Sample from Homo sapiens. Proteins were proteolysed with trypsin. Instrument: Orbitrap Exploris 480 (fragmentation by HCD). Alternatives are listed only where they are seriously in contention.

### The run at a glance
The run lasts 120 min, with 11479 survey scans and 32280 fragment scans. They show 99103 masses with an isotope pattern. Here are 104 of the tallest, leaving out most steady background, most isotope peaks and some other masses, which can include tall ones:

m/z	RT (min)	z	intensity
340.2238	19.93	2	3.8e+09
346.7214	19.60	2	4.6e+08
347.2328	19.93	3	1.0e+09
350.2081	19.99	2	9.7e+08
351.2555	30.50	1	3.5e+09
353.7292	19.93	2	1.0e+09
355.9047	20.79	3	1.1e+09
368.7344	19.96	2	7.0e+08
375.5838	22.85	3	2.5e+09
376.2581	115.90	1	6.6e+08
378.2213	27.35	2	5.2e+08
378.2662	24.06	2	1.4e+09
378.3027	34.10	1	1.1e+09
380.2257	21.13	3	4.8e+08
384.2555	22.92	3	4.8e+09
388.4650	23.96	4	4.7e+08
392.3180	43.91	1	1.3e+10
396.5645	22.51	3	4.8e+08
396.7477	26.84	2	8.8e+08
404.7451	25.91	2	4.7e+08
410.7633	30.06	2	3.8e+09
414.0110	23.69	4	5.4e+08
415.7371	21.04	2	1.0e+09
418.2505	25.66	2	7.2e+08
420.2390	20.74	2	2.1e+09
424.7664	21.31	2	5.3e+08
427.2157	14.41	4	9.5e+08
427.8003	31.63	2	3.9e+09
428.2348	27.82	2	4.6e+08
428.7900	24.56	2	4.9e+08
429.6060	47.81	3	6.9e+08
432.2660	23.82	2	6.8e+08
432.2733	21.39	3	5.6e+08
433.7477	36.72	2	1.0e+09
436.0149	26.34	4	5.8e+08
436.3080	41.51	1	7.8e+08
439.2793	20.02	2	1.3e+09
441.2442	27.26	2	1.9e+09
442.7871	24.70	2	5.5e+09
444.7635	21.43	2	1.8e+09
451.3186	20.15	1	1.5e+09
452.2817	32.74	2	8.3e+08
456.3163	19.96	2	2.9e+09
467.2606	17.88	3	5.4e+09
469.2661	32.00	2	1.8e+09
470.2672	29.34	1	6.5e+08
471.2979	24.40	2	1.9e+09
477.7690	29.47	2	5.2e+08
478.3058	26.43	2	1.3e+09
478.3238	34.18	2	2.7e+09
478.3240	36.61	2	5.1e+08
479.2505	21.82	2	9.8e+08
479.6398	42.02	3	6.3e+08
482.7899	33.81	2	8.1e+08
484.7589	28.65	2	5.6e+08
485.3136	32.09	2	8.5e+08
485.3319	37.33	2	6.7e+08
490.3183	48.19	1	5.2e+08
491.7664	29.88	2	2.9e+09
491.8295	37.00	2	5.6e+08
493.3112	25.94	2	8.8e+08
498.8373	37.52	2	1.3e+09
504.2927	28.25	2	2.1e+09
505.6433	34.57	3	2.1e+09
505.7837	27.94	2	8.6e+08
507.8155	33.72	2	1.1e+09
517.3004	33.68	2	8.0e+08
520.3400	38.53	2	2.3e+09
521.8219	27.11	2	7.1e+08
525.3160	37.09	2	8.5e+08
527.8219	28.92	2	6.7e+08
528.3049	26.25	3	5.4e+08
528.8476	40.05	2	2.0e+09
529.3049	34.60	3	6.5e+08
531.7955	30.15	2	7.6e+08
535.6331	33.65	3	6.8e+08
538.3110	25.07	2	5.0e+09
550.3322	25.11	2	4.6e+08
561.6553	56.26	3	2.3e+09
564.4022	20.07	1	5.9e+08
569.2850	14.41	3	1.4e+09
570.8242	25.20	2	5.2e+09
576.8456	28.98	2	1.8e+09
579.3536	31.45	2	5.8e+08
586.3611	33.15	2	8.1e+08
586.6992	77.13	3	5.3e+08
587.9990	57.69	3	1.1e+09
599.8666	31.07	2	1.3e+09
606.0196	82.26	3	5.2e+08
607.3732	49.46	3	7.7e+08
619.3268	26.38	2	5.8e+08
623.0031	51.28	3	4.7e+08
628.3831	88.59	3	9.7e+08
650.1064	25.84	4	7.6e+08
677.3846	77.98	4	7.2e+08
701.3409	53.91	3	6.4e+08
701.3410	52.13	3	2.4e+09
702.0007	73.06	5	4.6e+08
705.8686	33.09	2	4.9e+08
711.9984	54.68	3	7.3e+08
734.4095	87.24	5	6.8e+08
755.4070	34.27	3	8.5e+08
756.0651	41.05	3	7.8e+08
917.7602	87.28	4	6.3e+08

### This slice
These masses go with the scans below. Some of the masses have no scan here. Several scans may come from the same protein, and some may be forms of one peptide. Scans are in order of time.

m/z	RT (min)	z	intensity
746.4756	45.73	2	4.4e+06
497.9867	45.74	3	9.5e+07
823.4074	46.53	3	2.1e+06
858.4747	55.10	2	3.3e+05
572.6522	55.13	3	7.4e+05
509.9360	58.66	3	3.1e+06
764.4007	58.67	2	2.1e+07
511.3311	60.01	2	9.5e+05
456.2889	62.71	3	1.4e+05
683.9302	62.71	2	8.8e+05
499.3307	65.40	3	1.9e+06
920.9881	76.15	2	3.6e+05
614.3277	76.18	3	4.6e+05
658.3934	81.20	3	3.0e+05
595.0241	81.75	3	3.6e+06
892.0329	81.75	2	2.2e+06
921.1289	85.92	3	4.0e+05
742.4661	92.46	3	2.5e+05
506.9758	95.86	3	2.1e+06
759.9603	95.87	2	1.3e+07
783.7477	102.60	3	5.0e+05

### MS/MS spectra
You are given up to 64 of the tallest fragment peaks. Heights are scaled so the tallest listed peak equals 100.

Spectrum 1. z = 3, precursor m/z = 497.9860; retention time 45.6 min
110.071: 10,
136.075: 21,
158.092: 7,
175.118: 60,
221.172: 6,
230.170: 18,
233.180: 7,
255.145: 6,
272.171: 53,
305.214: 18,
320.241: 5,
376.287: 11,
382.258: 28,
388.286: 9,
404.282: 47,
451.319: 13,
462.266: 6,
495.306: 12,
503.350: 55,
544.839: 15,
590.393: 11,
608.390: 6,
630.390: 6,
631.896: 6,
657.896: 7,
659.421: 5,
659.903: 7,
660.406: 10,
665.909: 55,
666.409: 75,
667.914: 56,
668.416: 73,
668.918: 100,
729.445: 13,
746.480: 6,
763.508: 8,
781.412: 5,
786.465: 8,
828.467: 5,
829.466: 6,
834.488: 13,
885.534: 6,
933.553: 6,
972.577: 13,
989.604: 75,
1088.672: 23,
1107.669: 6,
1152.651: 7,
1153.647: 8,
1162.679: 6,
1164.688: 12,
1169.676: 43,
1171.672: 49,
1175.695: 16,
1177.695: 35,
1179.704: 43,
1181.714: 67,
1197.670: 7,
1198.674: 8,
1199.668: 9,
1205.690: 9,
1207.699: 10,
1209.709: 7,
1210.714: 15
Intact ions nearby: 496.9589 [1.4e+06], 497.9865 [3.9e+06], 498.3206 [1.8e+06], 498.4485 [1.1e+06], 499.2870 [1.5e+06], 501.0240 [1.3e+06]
Explained peaks:
* 175.118 = y1 +R
* 763.508 = y4 +GVK[+304.2071]
* 382.258 = y4++
* 989.604 = y6 +PE
* 495.306 = y6++
* 1088.672 = y7 +V
* 544.839 = y7++
* 404.282 = b1 +[+304.2071]-V
* 503.350 = b2 +V
* 729.445 = b4 +PE
* 786.465 = b5 +G
* 885.534 = b6 +V
* 659.421 = b7++ +K[+304.2071]
* 158.092 = y1-NH3
* 590.393 = y2-NH3
* 746.480 = y4-NH3
* 972.577 = y6-NH3
* 376.287 = a1
* 305.214 = intact tag
Potential peptides:
#1 [+304.2071]-VVPEGVK[+304.2071]R - 99%

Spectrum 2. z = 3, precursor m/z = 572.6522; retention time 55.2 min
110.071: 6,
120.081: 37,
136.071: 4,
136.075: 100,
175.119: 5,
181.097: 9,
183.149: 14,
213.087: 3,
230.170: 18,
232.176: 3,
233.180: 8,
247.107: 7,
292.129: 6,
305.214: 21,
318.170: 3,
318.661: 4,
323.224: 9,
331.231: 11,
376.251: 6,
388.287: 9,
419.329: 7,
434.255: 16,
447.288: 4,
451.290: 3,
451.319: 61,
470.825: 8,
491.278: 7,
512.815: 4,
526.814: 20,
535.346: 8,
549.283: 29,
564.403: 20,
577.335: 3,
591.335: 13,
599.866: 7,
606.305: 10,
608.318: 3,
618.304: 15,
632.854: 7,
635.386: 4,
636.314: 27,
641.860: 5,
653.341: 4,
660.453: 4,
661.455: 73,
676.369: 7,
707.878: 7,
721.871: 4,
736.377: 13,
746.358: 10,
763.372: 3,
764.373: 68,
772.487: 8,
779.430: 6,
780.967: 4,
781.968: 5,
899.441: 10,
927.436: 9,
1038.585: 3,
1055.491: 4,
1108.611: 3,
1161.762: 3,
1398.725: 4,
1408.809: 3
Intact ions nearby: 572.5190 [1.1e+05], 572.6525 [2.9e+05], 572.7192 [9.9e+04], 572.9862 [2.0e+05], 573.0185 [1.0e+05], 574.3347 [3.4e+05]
Explained peaks:
* 451.319 = y1 +K[+304.2071]
* 564.403 = y2 +I
* 661.455 = y3 +P
* 331.231 = y3++
* 434.255 = b1 +[+304.2071]-E
* 549.283 = b2 +N[+0.9840]
* 636.314 = b3 +S
* 764.373 = b4 +Q
* 927.436 = b5 +Y
* 1055.491 = b6 +Q
* 772.487 = y4-NH3
* 618.304 = b3-H2O
* 746.358 = b4-H2O
* 608.318 = a3
* 736.377 = a4
* 899.441 = a5
* 292.129 = int. QY
* 136.075 = immonium Y
* 305.214 = intact tag
Potential peptides:
#1 [+304.2071]-EN[+0.9840]SQYQPIK[+304.2071] - 99%

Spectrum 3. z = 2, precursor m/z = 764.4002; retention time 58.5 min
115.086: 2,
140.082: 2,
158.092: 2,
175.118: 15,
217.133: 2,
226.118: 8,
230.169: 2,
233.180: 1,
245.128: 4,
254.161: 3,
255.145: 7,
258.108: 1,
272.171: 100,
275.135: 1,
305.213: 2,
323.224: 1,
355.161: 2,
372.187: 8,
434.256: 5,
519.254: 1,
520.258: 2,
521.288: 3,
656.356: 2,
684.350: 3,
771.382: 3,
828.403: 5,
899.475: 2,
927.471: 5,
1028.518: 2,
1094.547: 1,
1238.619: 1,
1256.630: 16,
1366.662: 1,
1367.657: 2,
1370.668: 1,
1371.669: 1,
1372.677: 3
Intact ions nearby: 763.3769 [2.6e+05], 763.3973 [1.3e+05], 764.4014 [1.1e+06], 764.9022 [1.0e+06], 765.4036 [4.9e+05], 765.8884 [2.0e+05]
Explained peaks:
* 175.118 = y1 +R
* 272.171 = y2 +P
* 1094.547 = y10
* 434.256 = b1 +[+304.2071]-E
* 521.288 = b2 +S
* 684.350 = b3 +Y
* 771.382 = b4 +S
* 828.403 = b5 +G
* 927.471 = b6 +V
* 1028.518 = b7 +T
* 1256.630 = b9 +LD
* 158.092 = y1-NH3
* 254.161 = y2-H2O
* 255.145 = y2-NH3
* 1238.619 = b9-H2O
* 656.356 = a3
* 899.475 = a6
* 305.213 = intact tag
Potential peptides:
#1 [+304.2071]-ESYSGVTLDPR - 99%

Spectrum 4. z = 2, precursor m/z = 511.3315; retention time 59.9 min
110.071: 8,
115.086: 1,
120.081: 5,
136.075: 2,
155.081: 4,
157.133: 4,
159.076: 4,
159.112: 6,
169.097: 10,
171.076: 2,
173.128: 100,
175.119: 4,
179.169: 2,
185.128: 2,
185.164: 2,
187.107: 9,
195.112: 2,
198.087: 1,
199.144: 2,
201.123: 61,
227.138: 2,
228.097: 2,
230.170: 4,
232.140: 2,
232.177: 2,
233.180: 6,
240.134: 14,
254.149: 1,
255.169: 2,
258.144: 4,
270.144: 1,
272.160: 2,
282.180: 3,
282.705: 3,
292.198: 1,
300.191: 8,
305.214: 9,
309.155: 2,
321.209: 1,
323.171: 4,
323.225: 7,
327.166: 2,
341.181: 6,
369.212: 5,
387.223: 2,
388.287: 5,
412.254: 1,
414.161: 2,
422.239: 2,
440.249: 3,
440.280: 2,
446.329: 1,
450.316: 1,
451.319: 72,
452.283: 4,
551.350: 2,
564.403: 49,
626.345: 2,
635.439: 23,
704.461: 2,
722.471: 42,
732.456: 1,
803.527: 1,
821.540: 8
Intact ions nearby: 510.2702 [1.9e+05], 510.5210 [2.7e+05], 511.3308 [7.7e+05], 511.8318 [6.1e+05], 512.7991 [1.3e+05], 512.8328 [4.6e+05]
Explained peaks:
* 451.319 = y1 +K[+304.2071]
* 564.403 = y2 +L
* 635.439 = y3 +A
* 722.471 = y4 +S
* 821.540 = y5 +V
* 201.123 = b2 +SI
* 300.191 = b3 +V
* 387.223 = b4 +S
* 704.461 = y4-H2O
* 803.527 = y5-H2O
* 282.180 = b3-H2O
* 369.212 = b4-H2O
* 440.249 = b5-H2O
* 173.128 = a2
* 157.133 = int. AL-CO
* 159.076 = int. SA
* 159.112 = int. VS-CO
* 169.097 = int. VS-H2O
* 185.128 = int. AL
* 187.107 = int. VS
* 240.134 = int. VSA-H2O
* 254.149 = int. SAL-H2O
* 258.144 = int. VSA
* 272.160 = int. SAL
* 305.214 = intact tag
Potential peptides:
#1 SIVSALK[+304.2071] - 98%

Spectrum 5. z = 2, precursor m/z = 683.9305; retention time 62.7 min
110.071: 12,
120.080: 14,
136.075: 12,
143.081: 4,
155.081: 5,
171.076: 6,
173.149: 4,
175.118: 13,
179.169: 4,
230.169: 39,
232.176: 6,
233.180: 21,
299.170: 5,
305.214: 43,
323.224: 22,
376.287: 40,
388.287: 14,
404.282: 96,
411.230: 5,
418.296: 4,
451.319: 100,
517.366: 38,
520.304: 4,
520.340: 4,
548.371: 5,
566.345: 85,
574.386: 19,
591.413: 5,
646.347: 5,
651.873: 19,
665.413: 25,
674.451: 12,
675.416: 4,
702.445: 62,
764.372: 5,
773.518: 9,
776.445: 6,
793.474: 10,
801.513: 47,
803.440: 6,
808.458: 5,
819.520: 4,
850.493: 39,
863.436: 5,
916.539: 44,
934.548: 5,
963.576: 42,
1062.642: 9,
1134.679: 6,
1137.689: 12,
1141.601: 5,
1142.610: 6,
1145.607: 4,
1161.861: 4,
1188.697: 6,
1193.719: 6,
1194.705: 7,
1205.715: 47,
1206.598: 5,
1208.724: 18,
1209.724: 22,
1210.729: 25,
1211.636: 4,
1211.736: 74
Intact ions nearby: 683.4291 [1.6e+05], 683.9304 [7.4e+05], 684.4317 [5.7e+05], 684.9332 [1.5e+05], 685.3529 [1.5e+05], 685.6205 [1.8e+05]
Explained peaks:
* 451.319 = y1 +K[+304.2071]
* 566.345 = y2 +N[+0.9840]
* 665.413 = y3 +V
* 793.474 = y4 +Q
* 850.493 = y5 +G
* 963.576 = y6 +L
* 404.282 = b1 +[+304.2071]-V
* 517.366 = b2 +L
* 574.386 = b3 +G
* 702.445 = b4 +Q
* 801.513 = b5 +V
* 916.539 = b6 +N[+0.9840]
* 776.445 = y4-NH3
* 376.287 = a1
* 674.451 = a4
* 773.518 = a5
* 675.416 = p-NH3++
* 299.170 = int. LGQ
* 305.214 = intact tag
Potential peptides:
#1 [+304.2071]-VLGQVN[+0.9840]K[+304.2071] - 99%

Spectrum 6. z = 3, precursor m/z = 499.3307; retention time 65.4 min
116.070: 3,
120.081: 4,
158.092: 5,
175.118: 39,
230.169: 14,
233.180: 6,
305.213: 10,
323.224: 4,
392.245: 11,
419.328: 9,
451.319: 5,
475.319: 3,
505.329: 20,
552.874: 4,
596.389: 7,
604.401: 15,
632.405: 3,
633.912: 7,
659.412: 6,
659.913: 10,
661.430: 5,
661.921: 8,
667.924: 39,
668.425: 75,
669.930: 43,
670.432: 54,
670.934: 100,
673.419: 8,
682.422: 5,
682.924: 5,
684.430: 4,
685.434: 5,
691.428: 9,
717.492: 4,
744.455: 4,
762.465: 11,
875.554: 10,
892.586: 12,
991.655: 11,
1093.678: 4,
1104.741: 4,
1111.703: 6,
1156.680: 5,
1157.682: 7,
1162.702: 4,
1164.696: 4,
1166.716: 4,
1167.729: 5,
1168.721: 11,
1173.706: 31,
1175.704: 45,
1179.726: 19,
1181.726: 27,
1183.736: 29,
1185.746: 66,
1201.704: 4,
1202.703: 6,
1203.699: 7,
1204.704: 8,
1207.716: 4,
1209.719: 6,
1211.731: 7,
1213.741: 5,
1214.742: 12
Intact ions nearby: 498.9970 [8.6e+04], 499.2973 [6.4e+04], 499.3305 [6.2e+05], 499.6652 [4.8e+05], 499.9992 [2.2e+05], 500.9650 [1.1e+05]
Explained peaks: none made
Potential peptides: unidentified

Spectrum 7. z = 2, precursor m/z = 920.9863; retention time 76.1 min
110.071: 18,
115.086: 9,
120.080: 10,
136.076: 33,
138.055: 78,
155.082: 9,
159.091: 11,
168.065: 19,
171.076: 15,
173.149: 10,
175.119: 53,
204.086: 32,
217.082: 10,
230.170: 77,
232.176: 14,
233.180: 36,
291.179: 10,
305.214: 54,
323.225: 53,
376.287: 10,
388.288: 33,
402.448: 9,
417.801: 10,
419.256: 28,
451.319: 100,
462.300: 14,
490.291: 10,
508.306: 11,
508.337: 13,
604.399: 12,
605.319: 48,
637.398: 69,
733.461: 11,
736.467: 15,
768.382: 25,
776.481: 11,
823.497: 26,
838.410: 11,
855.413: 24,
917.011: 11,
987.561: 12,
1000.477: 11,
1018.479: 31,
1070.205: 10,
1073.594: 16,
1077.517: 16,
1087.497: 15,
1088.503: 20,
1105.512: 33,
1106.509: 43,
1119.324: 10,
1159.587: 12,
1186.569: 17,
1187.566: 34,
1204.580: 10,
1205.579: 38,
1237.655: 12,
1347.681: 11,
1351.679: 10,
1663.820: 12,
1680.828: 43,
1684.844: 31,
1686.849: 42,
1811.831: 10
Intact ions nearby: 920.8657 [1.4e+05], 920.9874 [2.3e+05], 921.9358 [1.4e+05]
Explained peaks:
* 451.319 = y1 +K[+304.2071]
* 637.398 = y2 +W
* 736.467 = y3 +V
* 823.497 = y4 +S
* 1073.594 = y6 +SY
* 1351.679 = y8 +DY
* 419.256 = b1 +[+304.2071]-N
* 490.291 = b2 +A
* 605.319 = b3 +D
* 768.382 = b4 +Y
* 855.413 = b5 +S
* 1018.479 = b6 +Y
* 1105.512 = b7 +S
* 1204.580 = b8 +V
* 1000.477 = b6-H2O
* 1087.497 = b7-H2O
* 1186.569 = b8-H2O
* 462.300 = a2
* 1077.517 = a7
* 136.076 = immonium Y
* 159.091 = immonium W
* 305.214 = intact tag
* 1088.503 = b7-H2O M+1
* 1106.509 = b7 M+1
Potential peptides:
#1 [+304.2071]-NADYSYSVWK[+304.2071] - 99%

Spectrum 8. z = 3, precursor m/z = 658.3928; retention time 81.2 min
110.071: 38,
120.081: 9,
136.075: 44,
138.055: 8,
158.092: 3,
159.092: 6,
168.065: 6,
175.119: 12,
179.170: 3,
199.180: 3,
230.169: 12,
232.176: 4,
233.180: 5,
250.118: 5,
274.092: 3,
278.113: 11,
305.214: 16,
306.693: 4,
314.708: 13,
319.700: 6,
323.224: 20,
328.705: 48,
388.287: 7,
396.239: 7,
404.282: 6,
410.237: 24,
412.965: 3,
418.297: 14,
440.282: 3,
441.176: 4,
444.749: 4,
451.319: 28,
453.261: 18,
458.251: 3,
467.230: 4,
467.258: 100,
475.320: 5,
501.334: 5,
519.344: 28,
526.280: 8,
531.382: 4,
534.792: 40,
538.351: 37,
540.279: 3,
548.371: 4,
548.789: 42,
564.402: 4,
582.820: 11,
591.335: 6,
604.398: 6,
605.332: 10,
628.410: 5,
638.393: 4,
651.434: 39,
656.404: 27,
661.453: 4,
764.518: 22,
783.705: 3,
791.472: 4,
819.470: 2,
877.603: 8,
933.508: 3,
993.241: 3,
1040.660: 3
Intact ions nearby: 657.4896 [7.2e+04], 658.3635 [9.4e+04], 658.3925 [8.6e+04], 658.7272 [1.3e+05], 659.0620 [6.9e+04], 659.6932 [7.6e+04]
Explained peaks:
* 451.319 = y1 +K[+304.2071]
* 538.351 = y2 +S
* 651.434 = y3 +L
* 764.518 = y4 +I
* 877.603 = y5 +L
* 1040.660 = y6 +Y
* 418.297 = b1 +[+304.2071]-I
* 519.344 = b2 +T
* 656.404 = b3 +H
* 328.705 = b3++
* 819.470 = b4 +Y
* 410.237 = b4++
* 933.508 = b5 +N
* 467.258 = b5++
* 548.789 = b6++ +Y
* 605.332 = b7++ +L
* 501.334 = b2-H2O
* 638.393 = b3-H2O
* 319.700 = b3-H2O++
* 458.251 = b5-H2O++
* 540.279 = b6-NH3++
* 628.410 = a3
* 791.472 = a4
* 250.118 = int. YN-CO
* 278.113 = int. YN
* 441.176 = int. YNY
* 110.071 = immonium H
* 136.075 = immonium Y
* 305.214 = intact tag
Potential peptides:
#1 [+304.2071]-ITHYNYLILSK[+304.2071] - 99%

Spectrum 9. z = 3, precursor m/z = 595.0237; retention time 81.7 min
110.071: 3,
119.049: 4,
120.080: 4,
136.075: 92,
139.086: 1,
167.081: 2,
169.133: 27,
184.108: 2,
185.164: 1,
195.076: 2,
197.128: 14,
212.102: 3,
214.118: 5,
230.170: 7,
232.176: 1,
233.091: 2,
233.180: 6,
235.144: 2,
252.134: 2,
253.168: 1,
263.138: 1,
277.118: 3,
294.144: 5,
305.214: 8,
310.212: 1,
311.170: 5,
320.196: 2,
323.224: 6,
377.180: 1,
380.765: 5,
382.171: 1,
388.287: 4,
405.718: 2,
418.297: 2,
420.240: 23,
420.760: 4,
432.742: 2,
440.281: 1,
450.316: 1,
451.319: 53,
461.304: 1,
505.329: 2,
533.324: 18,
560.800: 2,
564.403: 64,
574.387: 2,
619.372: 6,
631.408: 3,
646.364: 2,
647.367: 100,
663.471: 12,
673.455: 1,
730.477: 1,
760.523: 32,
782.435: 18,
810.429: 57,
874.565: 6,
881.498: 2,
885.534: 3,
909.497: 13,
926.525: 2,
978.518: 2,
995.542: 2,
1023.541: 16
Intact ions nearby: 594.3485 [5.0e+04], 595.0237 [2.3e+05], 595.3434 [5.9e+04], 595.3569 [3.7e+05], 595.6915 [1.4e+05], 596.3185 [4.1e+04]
Explained peaks:
* 451.319 = y1 +K[+304.2071]
* 564.403 = y2 +I
* 663.471 = y3 +V
* 760.523 = y4 +P
* 380.765 = y4++
* 874.565 = y5 +N
* 420.240 = b1 +[+304.2071]-D
* 533.324 = b2 +I
* 647.367 = b3 +N
* 810.429 = b4 +Y
* 909.497 = b5 +V
* 1023.541 = b6 +N
* 505.329 = a2
* 619.372 = a3
* 782.435 = a4
* 881.498 = a5
* 995.542 = a6
* 169.133 = int. PV-CO
* 184.108 = int. NP-CO
* 197.128 = int. PV
* 212.102 = int. NP
* 214.118 = int. VN
* 235.144 = int. YV-CO
* 263.138 = int. YV
* 310.212 = int. PVI
* 311.170 = int. VNP
* 377.180 = int. NYV
* 136.075 = immonium Y
* 305.214 = intact tag
Potential peptides:
#1 [+304.2071]-DINYVNPVIK[+304.2071] - 99%

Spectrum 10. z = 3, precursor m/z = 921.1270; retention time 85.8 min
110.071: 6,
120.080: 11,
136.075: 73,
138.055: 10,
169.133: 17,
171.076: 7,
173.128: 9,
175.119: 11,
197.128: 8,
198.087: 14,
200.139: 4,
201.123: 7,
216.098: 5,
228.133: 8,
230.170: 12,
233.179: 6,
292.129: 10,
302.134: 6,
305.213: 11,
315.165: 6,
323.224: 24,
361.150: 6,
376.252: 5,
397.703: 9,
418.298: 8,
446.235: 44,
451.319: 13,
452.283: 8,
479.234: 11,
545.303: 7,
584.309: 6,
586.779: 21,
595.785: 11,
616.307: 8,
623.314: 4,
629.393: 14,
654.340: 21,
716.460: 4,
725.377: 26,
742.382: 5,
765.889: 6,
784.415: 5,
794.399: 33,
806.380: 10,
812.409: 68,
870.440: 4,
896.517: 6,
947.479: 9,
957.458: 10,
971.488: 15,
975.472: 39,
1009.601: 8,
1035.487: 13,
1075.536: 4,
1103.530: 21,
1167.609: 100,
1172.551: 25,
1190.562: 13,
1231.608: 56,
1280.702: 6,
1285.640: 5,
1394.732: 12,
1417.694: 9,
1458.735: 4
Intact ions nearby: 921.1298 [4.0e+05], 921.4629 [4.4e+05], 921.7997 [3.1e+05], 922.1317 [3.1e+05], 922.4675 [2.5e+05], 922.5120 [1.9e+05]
Explained peaks:
* 175.119 = y1 +R
* 446.235 = y4 +PSS
* 545.303 = y5 +V
* 806.380 = y7 +NM[+15.9949]
* 1035.487 = y9 +TQ
* 1231.608 = y11 +PV
* 616.307 = y11++
* 1458.735 = y13 +NI
* 452.283 = b1 +[+304.2071]-F
* 654.340 = b3 +SD
* 725.377 = b4 +A
* 812.409 = b5 +S
* 975.472 = b6 +Y
* 1103.530 = b7 +Q
* 1190.562 = b8 +S
* 1417.694 = b10 +IN
* 742.382 = y7-CH4SO
* 870.440 = y8-CH4SO
* 971.488 = y9-CH4SO
* 1167.609 = y11-CH4SO
* 584.309 = y11-CH4SO++
* 1394.732 = y13-CH4SO
* 794.399 = b5-H2O
* 957.458 = b6-H2O
* 1172.551 = b8-H2O
* 1285.640 = b9-H2O
* 784.415 = a5
* 947.479 = a6
* 1075.536 = a7
* 169.133 = int. PV-CO
* 173.128 = int. SI-CO
* 197.128 = int. PV
* 198.087 = int. QS-H2O
* 200.139 = int. IN-CO
* 201.123 = int. SI
* 216.098 = int. QS
* 228.133 = int. IN
* 292.129 = int. YQ
* 315.165 = int. SIN
* 361.150 = int. NM[+15.9949]V
* 120.080 = immonium F
* 136.075 = immonium Y
* 305.213 = intact tag
Potential peptides:
#1 [+304.2071]-FSDASYQSINIPVTQNM[+15.9949]VPSSR - 99%

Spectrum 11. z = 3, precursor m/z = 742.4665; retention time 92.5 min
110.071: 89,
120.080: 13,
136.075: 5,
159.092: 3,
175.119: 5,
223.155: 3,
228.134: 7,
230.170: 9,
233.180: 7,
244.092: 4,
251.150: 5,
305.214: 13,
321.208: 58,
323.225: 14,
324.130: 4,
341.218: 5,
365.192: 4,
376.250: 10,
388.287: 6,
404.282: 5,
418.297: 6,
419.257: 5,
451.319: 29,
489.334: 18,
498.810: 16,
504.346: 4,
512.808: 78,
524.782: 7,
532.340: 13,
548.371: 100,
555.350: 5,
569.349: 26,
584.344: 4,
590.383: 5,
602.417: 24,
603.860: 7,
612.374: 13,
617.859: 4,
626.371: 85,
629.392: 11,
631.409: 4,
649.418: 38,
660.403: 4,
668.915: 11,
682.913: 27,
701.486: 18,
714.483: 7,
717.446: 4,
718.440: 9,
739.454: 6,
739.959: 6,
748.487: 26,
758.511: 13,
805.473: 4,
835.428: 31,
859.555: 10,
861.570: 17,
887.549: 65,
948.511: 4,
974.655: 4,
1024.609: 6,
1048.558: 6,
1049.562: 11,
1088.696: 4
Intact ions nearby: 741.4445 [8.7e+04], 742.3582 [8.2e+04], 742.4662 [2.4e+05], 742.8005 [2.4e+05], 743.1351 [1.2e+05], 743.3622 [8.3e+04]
Explained peaks:
* 451.319 = y1 +K[+304.2071]
* 548.371 = y2 +P
* 649.418 = y3 +T
* 748.487 = y4 +V
* 861.570 = y5 +I
* 974.655 = y6 +I
* 1088.696 = y7 +N
* 376.250 = b1 +[+304.2071]-A
* 489.334 = b2 +L
* 602.417 = b3 +L
* 701.486 = b4 +V
* 758.511 = b5 +G
* 887.549 = b6 +E
* 1024.609 = b7 +H
* 512.808 = b7++
* 569.349 = b8++ +L
* 626.371 = b9++ +N
* 682.913 = b10++ +I
* 739.454 = b11++ +I
* 631.409 = y3-H2O
* 617.859 = b9-NH3++
* 859.555 = a6
* 223.155 = int. HL-CO
* 228.134 = int. LN
* 251.150 = int. HL
* 324.130 = int. GEH
* 341.218 = int. LNI
* 365.192 = int. HLN
* 110.071 = immonium H
* 305.214 = intact tag
* 739.959 = b11++ M+1
Potential peptides:
#1 [+304.2071]-ALLVGEHLNIIVTPK[+304.2071] - 99%

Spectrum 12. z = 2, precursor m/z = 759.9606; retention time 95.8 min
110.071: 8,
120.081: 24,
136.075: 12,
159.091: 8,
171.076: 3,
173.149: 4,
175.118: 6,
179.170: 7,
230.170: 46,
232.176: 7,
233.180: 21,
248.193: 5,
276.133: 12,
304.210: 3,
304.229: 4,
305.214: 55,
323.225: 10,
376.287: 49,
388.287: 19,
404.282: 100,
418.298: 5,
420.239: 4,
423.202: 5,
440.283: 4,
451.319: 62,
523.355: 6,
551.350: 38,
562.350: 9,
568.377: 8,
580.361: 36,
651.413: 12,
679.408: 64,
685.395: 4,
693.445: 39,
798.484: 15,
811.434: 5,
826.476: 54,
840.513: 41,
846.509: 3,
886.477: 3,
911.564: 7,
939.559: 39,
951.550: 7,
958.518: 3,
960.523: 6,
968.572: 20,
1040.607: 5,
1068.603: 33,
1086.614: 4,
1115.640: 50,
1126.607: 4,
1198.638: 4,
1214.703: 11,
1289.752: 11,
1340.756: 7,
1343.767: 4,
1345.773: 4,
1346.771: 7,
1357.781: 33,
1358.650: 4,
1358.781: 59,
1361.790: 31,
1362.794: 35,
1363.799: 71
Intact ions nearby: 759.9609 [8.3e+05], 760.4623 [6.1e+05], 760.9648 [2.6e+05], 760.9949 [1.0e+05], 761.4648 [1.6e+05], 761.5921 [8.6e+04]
Explained peaks:
* 451.319 = y1 +K[+304.2071]
* 580.361 = y2 +E
* 693.445 = y3 +L
* 840.513 = y4 +F
* 968.572 = y5 +Q
* 1115.640 = y6 +F
* 404.282 = b1 +[+304.2071]-V
* 551.350 = b2 +F
* 679.408 = b3 +Q
* 826.476 = b4 +F
* 939.559 = b5 +L
* 1068.603 = b6 +E
* 562.350 = y2-H2O
* 951.550 = y5-NH3
* 376.287 = a1
* 523.355 = a2
* 651.413 = a3
* 798.484 = a4
* 911.564 = a5
* 1040.607 = a6
* 276.133 = int. FQ
* 423.202 = int. FQF
* 120.081 = immonium F
* 305.214 = intact tag
Potential peptides:
#1 [+304.2071]-VFQFLEK[+304.2071] - 98%

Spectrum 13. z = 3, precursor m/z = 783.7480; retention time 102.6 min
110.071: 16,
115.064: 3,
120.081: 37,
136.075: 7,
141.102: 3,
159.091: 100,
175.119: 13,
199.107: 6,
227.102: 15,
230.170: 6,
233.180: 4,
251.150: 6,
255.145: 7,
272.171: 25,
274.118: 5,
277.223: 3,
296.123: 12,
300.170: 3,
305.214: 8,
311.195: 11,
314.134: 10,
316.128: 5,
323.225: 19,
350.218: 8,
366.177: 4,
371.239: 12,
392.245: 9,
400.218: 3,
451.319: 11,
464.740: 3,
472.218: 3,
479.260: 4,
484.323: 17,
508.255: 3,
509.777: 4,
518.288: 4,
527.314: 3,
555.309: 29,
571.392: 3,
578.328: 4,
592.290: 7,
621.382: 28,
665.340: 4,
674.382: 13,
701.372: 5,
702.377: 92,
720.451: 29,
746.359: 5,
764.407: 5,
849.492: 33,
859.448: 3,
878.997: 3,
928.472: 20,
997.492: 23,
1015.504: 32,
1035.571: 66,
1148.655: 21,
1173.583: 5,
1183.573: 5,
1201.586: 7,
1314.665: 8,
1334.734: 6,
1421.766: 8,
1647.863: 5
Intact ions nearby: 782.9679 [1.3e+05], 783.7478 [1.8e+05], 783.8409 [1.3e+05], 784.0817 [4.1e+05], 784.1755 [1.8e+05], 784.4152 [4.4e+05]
Explained peaks:
* 175.119 = y1 +R
* 272.171 = y2 +P
* 371.239 = y3 +V
* 484.323 = y4 +L
* 621.382 = y5 +H
* 311.195 = y5++
* 720.451 = y6 +V
* 849.492 = y7 +E
* 1035.571 = y8 +W
* 518.288 = y8++
* 1148.655 = y9 +L
* 1334.734 = y10 +W
* 1421.766 = y11 +S
* 1647.863 = y13 +PE
* 392.245 = b1 +[+304.2071]-S
* 555.309 = b2 +Y
* 702.377 = b3 +F
* 928.472 = b5 +PE
* 1015.504 = b6 +S
* 1201.586 = b7 +W
* 1314.665 = b8 +L
* 255.145 = y2-NH3
* 509.777 = y8-NH3++
* 997.492 = b6-H2O
* 1183.573 = b7-H2O
* 527.314 = a2
* 674.382 = a3
* 1173.583 = a7
* 199.107 = int. PE-CO
* 227.102 = int. PE
* 251.150 = int. HL
* 274.118 = int. SW
* 296.123 = int. PES-H2O
* 300.170 = int. WL
* 314.134 = int. PES
* 316.128 = int. WE
* 350.218 = int. VHL
* 366.177 = int. EVH
* 479.260 = int. EVHL
* 110.071 = immonium H
* 120.081 = immonium F
* 136.075 = immonium Y
* 159.091 = immonium W
* 305.214 = intact tag
Potential peptides:
#1 [+304.2071]-SYFPESWLWEVHLVPR - 99%

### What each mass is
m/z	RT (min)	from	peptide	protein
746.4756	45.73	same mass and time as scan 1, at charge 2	[+304.2071]-VVPEGVK[+304.2071]R	C5
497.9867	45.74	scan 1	[+304.2071]-VVPEGVK[+304.2071]R	C5
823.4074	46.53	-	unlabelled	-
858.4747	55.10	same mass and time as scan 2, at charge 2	[+304.2071]-EN[+0.9840]SQYQPIK[+304.2071]	C5
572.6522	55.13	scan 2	[+304.2071]-EN[+0.9840]SQYQPIK[+304.2071]	C5
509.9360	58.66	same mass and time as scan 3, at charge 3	[+304.2071]-ESYSGVTLDPR	C5
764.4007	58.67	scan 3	[+304.2071]-ESYSGVTLDPR	C5
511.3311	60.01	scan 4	SIVSALK[+304.2071]	C5
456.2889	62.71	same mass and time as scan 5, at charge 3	[+304.2071]-VLGQVN[+0.9840]K[+304.2071]	C5
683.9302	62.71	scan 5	[+304.2071]-VLGQVN[+0.9840]K[+304.2071]	C5
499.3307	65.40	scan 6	unlabelled	-
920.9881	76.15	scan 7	[+304.2071]-NADYSYSVWK[+304.2071]	C5
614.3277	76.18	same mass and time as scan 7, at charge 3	[+304.2071]-NADYSYSVWK[+304.2071]	C5
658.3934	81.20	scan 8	[+304.2071]-ITHYNYLILSK[+304.2071]	C5
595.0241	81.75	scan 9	[+304.2071]-DINYVNPVIK[+304.2071]	C5
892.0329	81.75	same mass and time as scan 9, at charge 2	[+304.2071]-DINYVNPVIK[+304.2071]	C5
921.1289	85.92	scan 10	[+304.2071]-FSDASYQSINIPVTQNM[+15.9949]VPSSR	C5
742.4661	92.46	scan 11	[+304.2071]-ALLVGEHLNIIVTPK[+304.2071]	C5
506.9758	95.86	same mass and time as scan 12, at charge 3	[+304.2071]-VFQFLEK[+304.2071]	C5 (or a close relative)
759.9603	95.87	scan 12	[+304.2071]-VFQFLEK[+304.2071]	C5 (or a close relative)
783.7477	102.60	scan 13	[+304.2071]-SYFPESWLWEVHLVPR	C5

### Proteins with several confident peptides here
- Scans 1, 2, 3, 4, 5, 7, 8, 9, 10, 11, 12 and 13: 12 peptides of Complement C5 (C5, P01031). These scans cover residues 475-489, 496-506, 518-539, 623-629, 767-782, 929-947, 1061-1070, 1085-1091, 1120-1128, 1207-1213 and 1263-1272 of its 1676 residues. 1 of the peptides could also come from a close relative.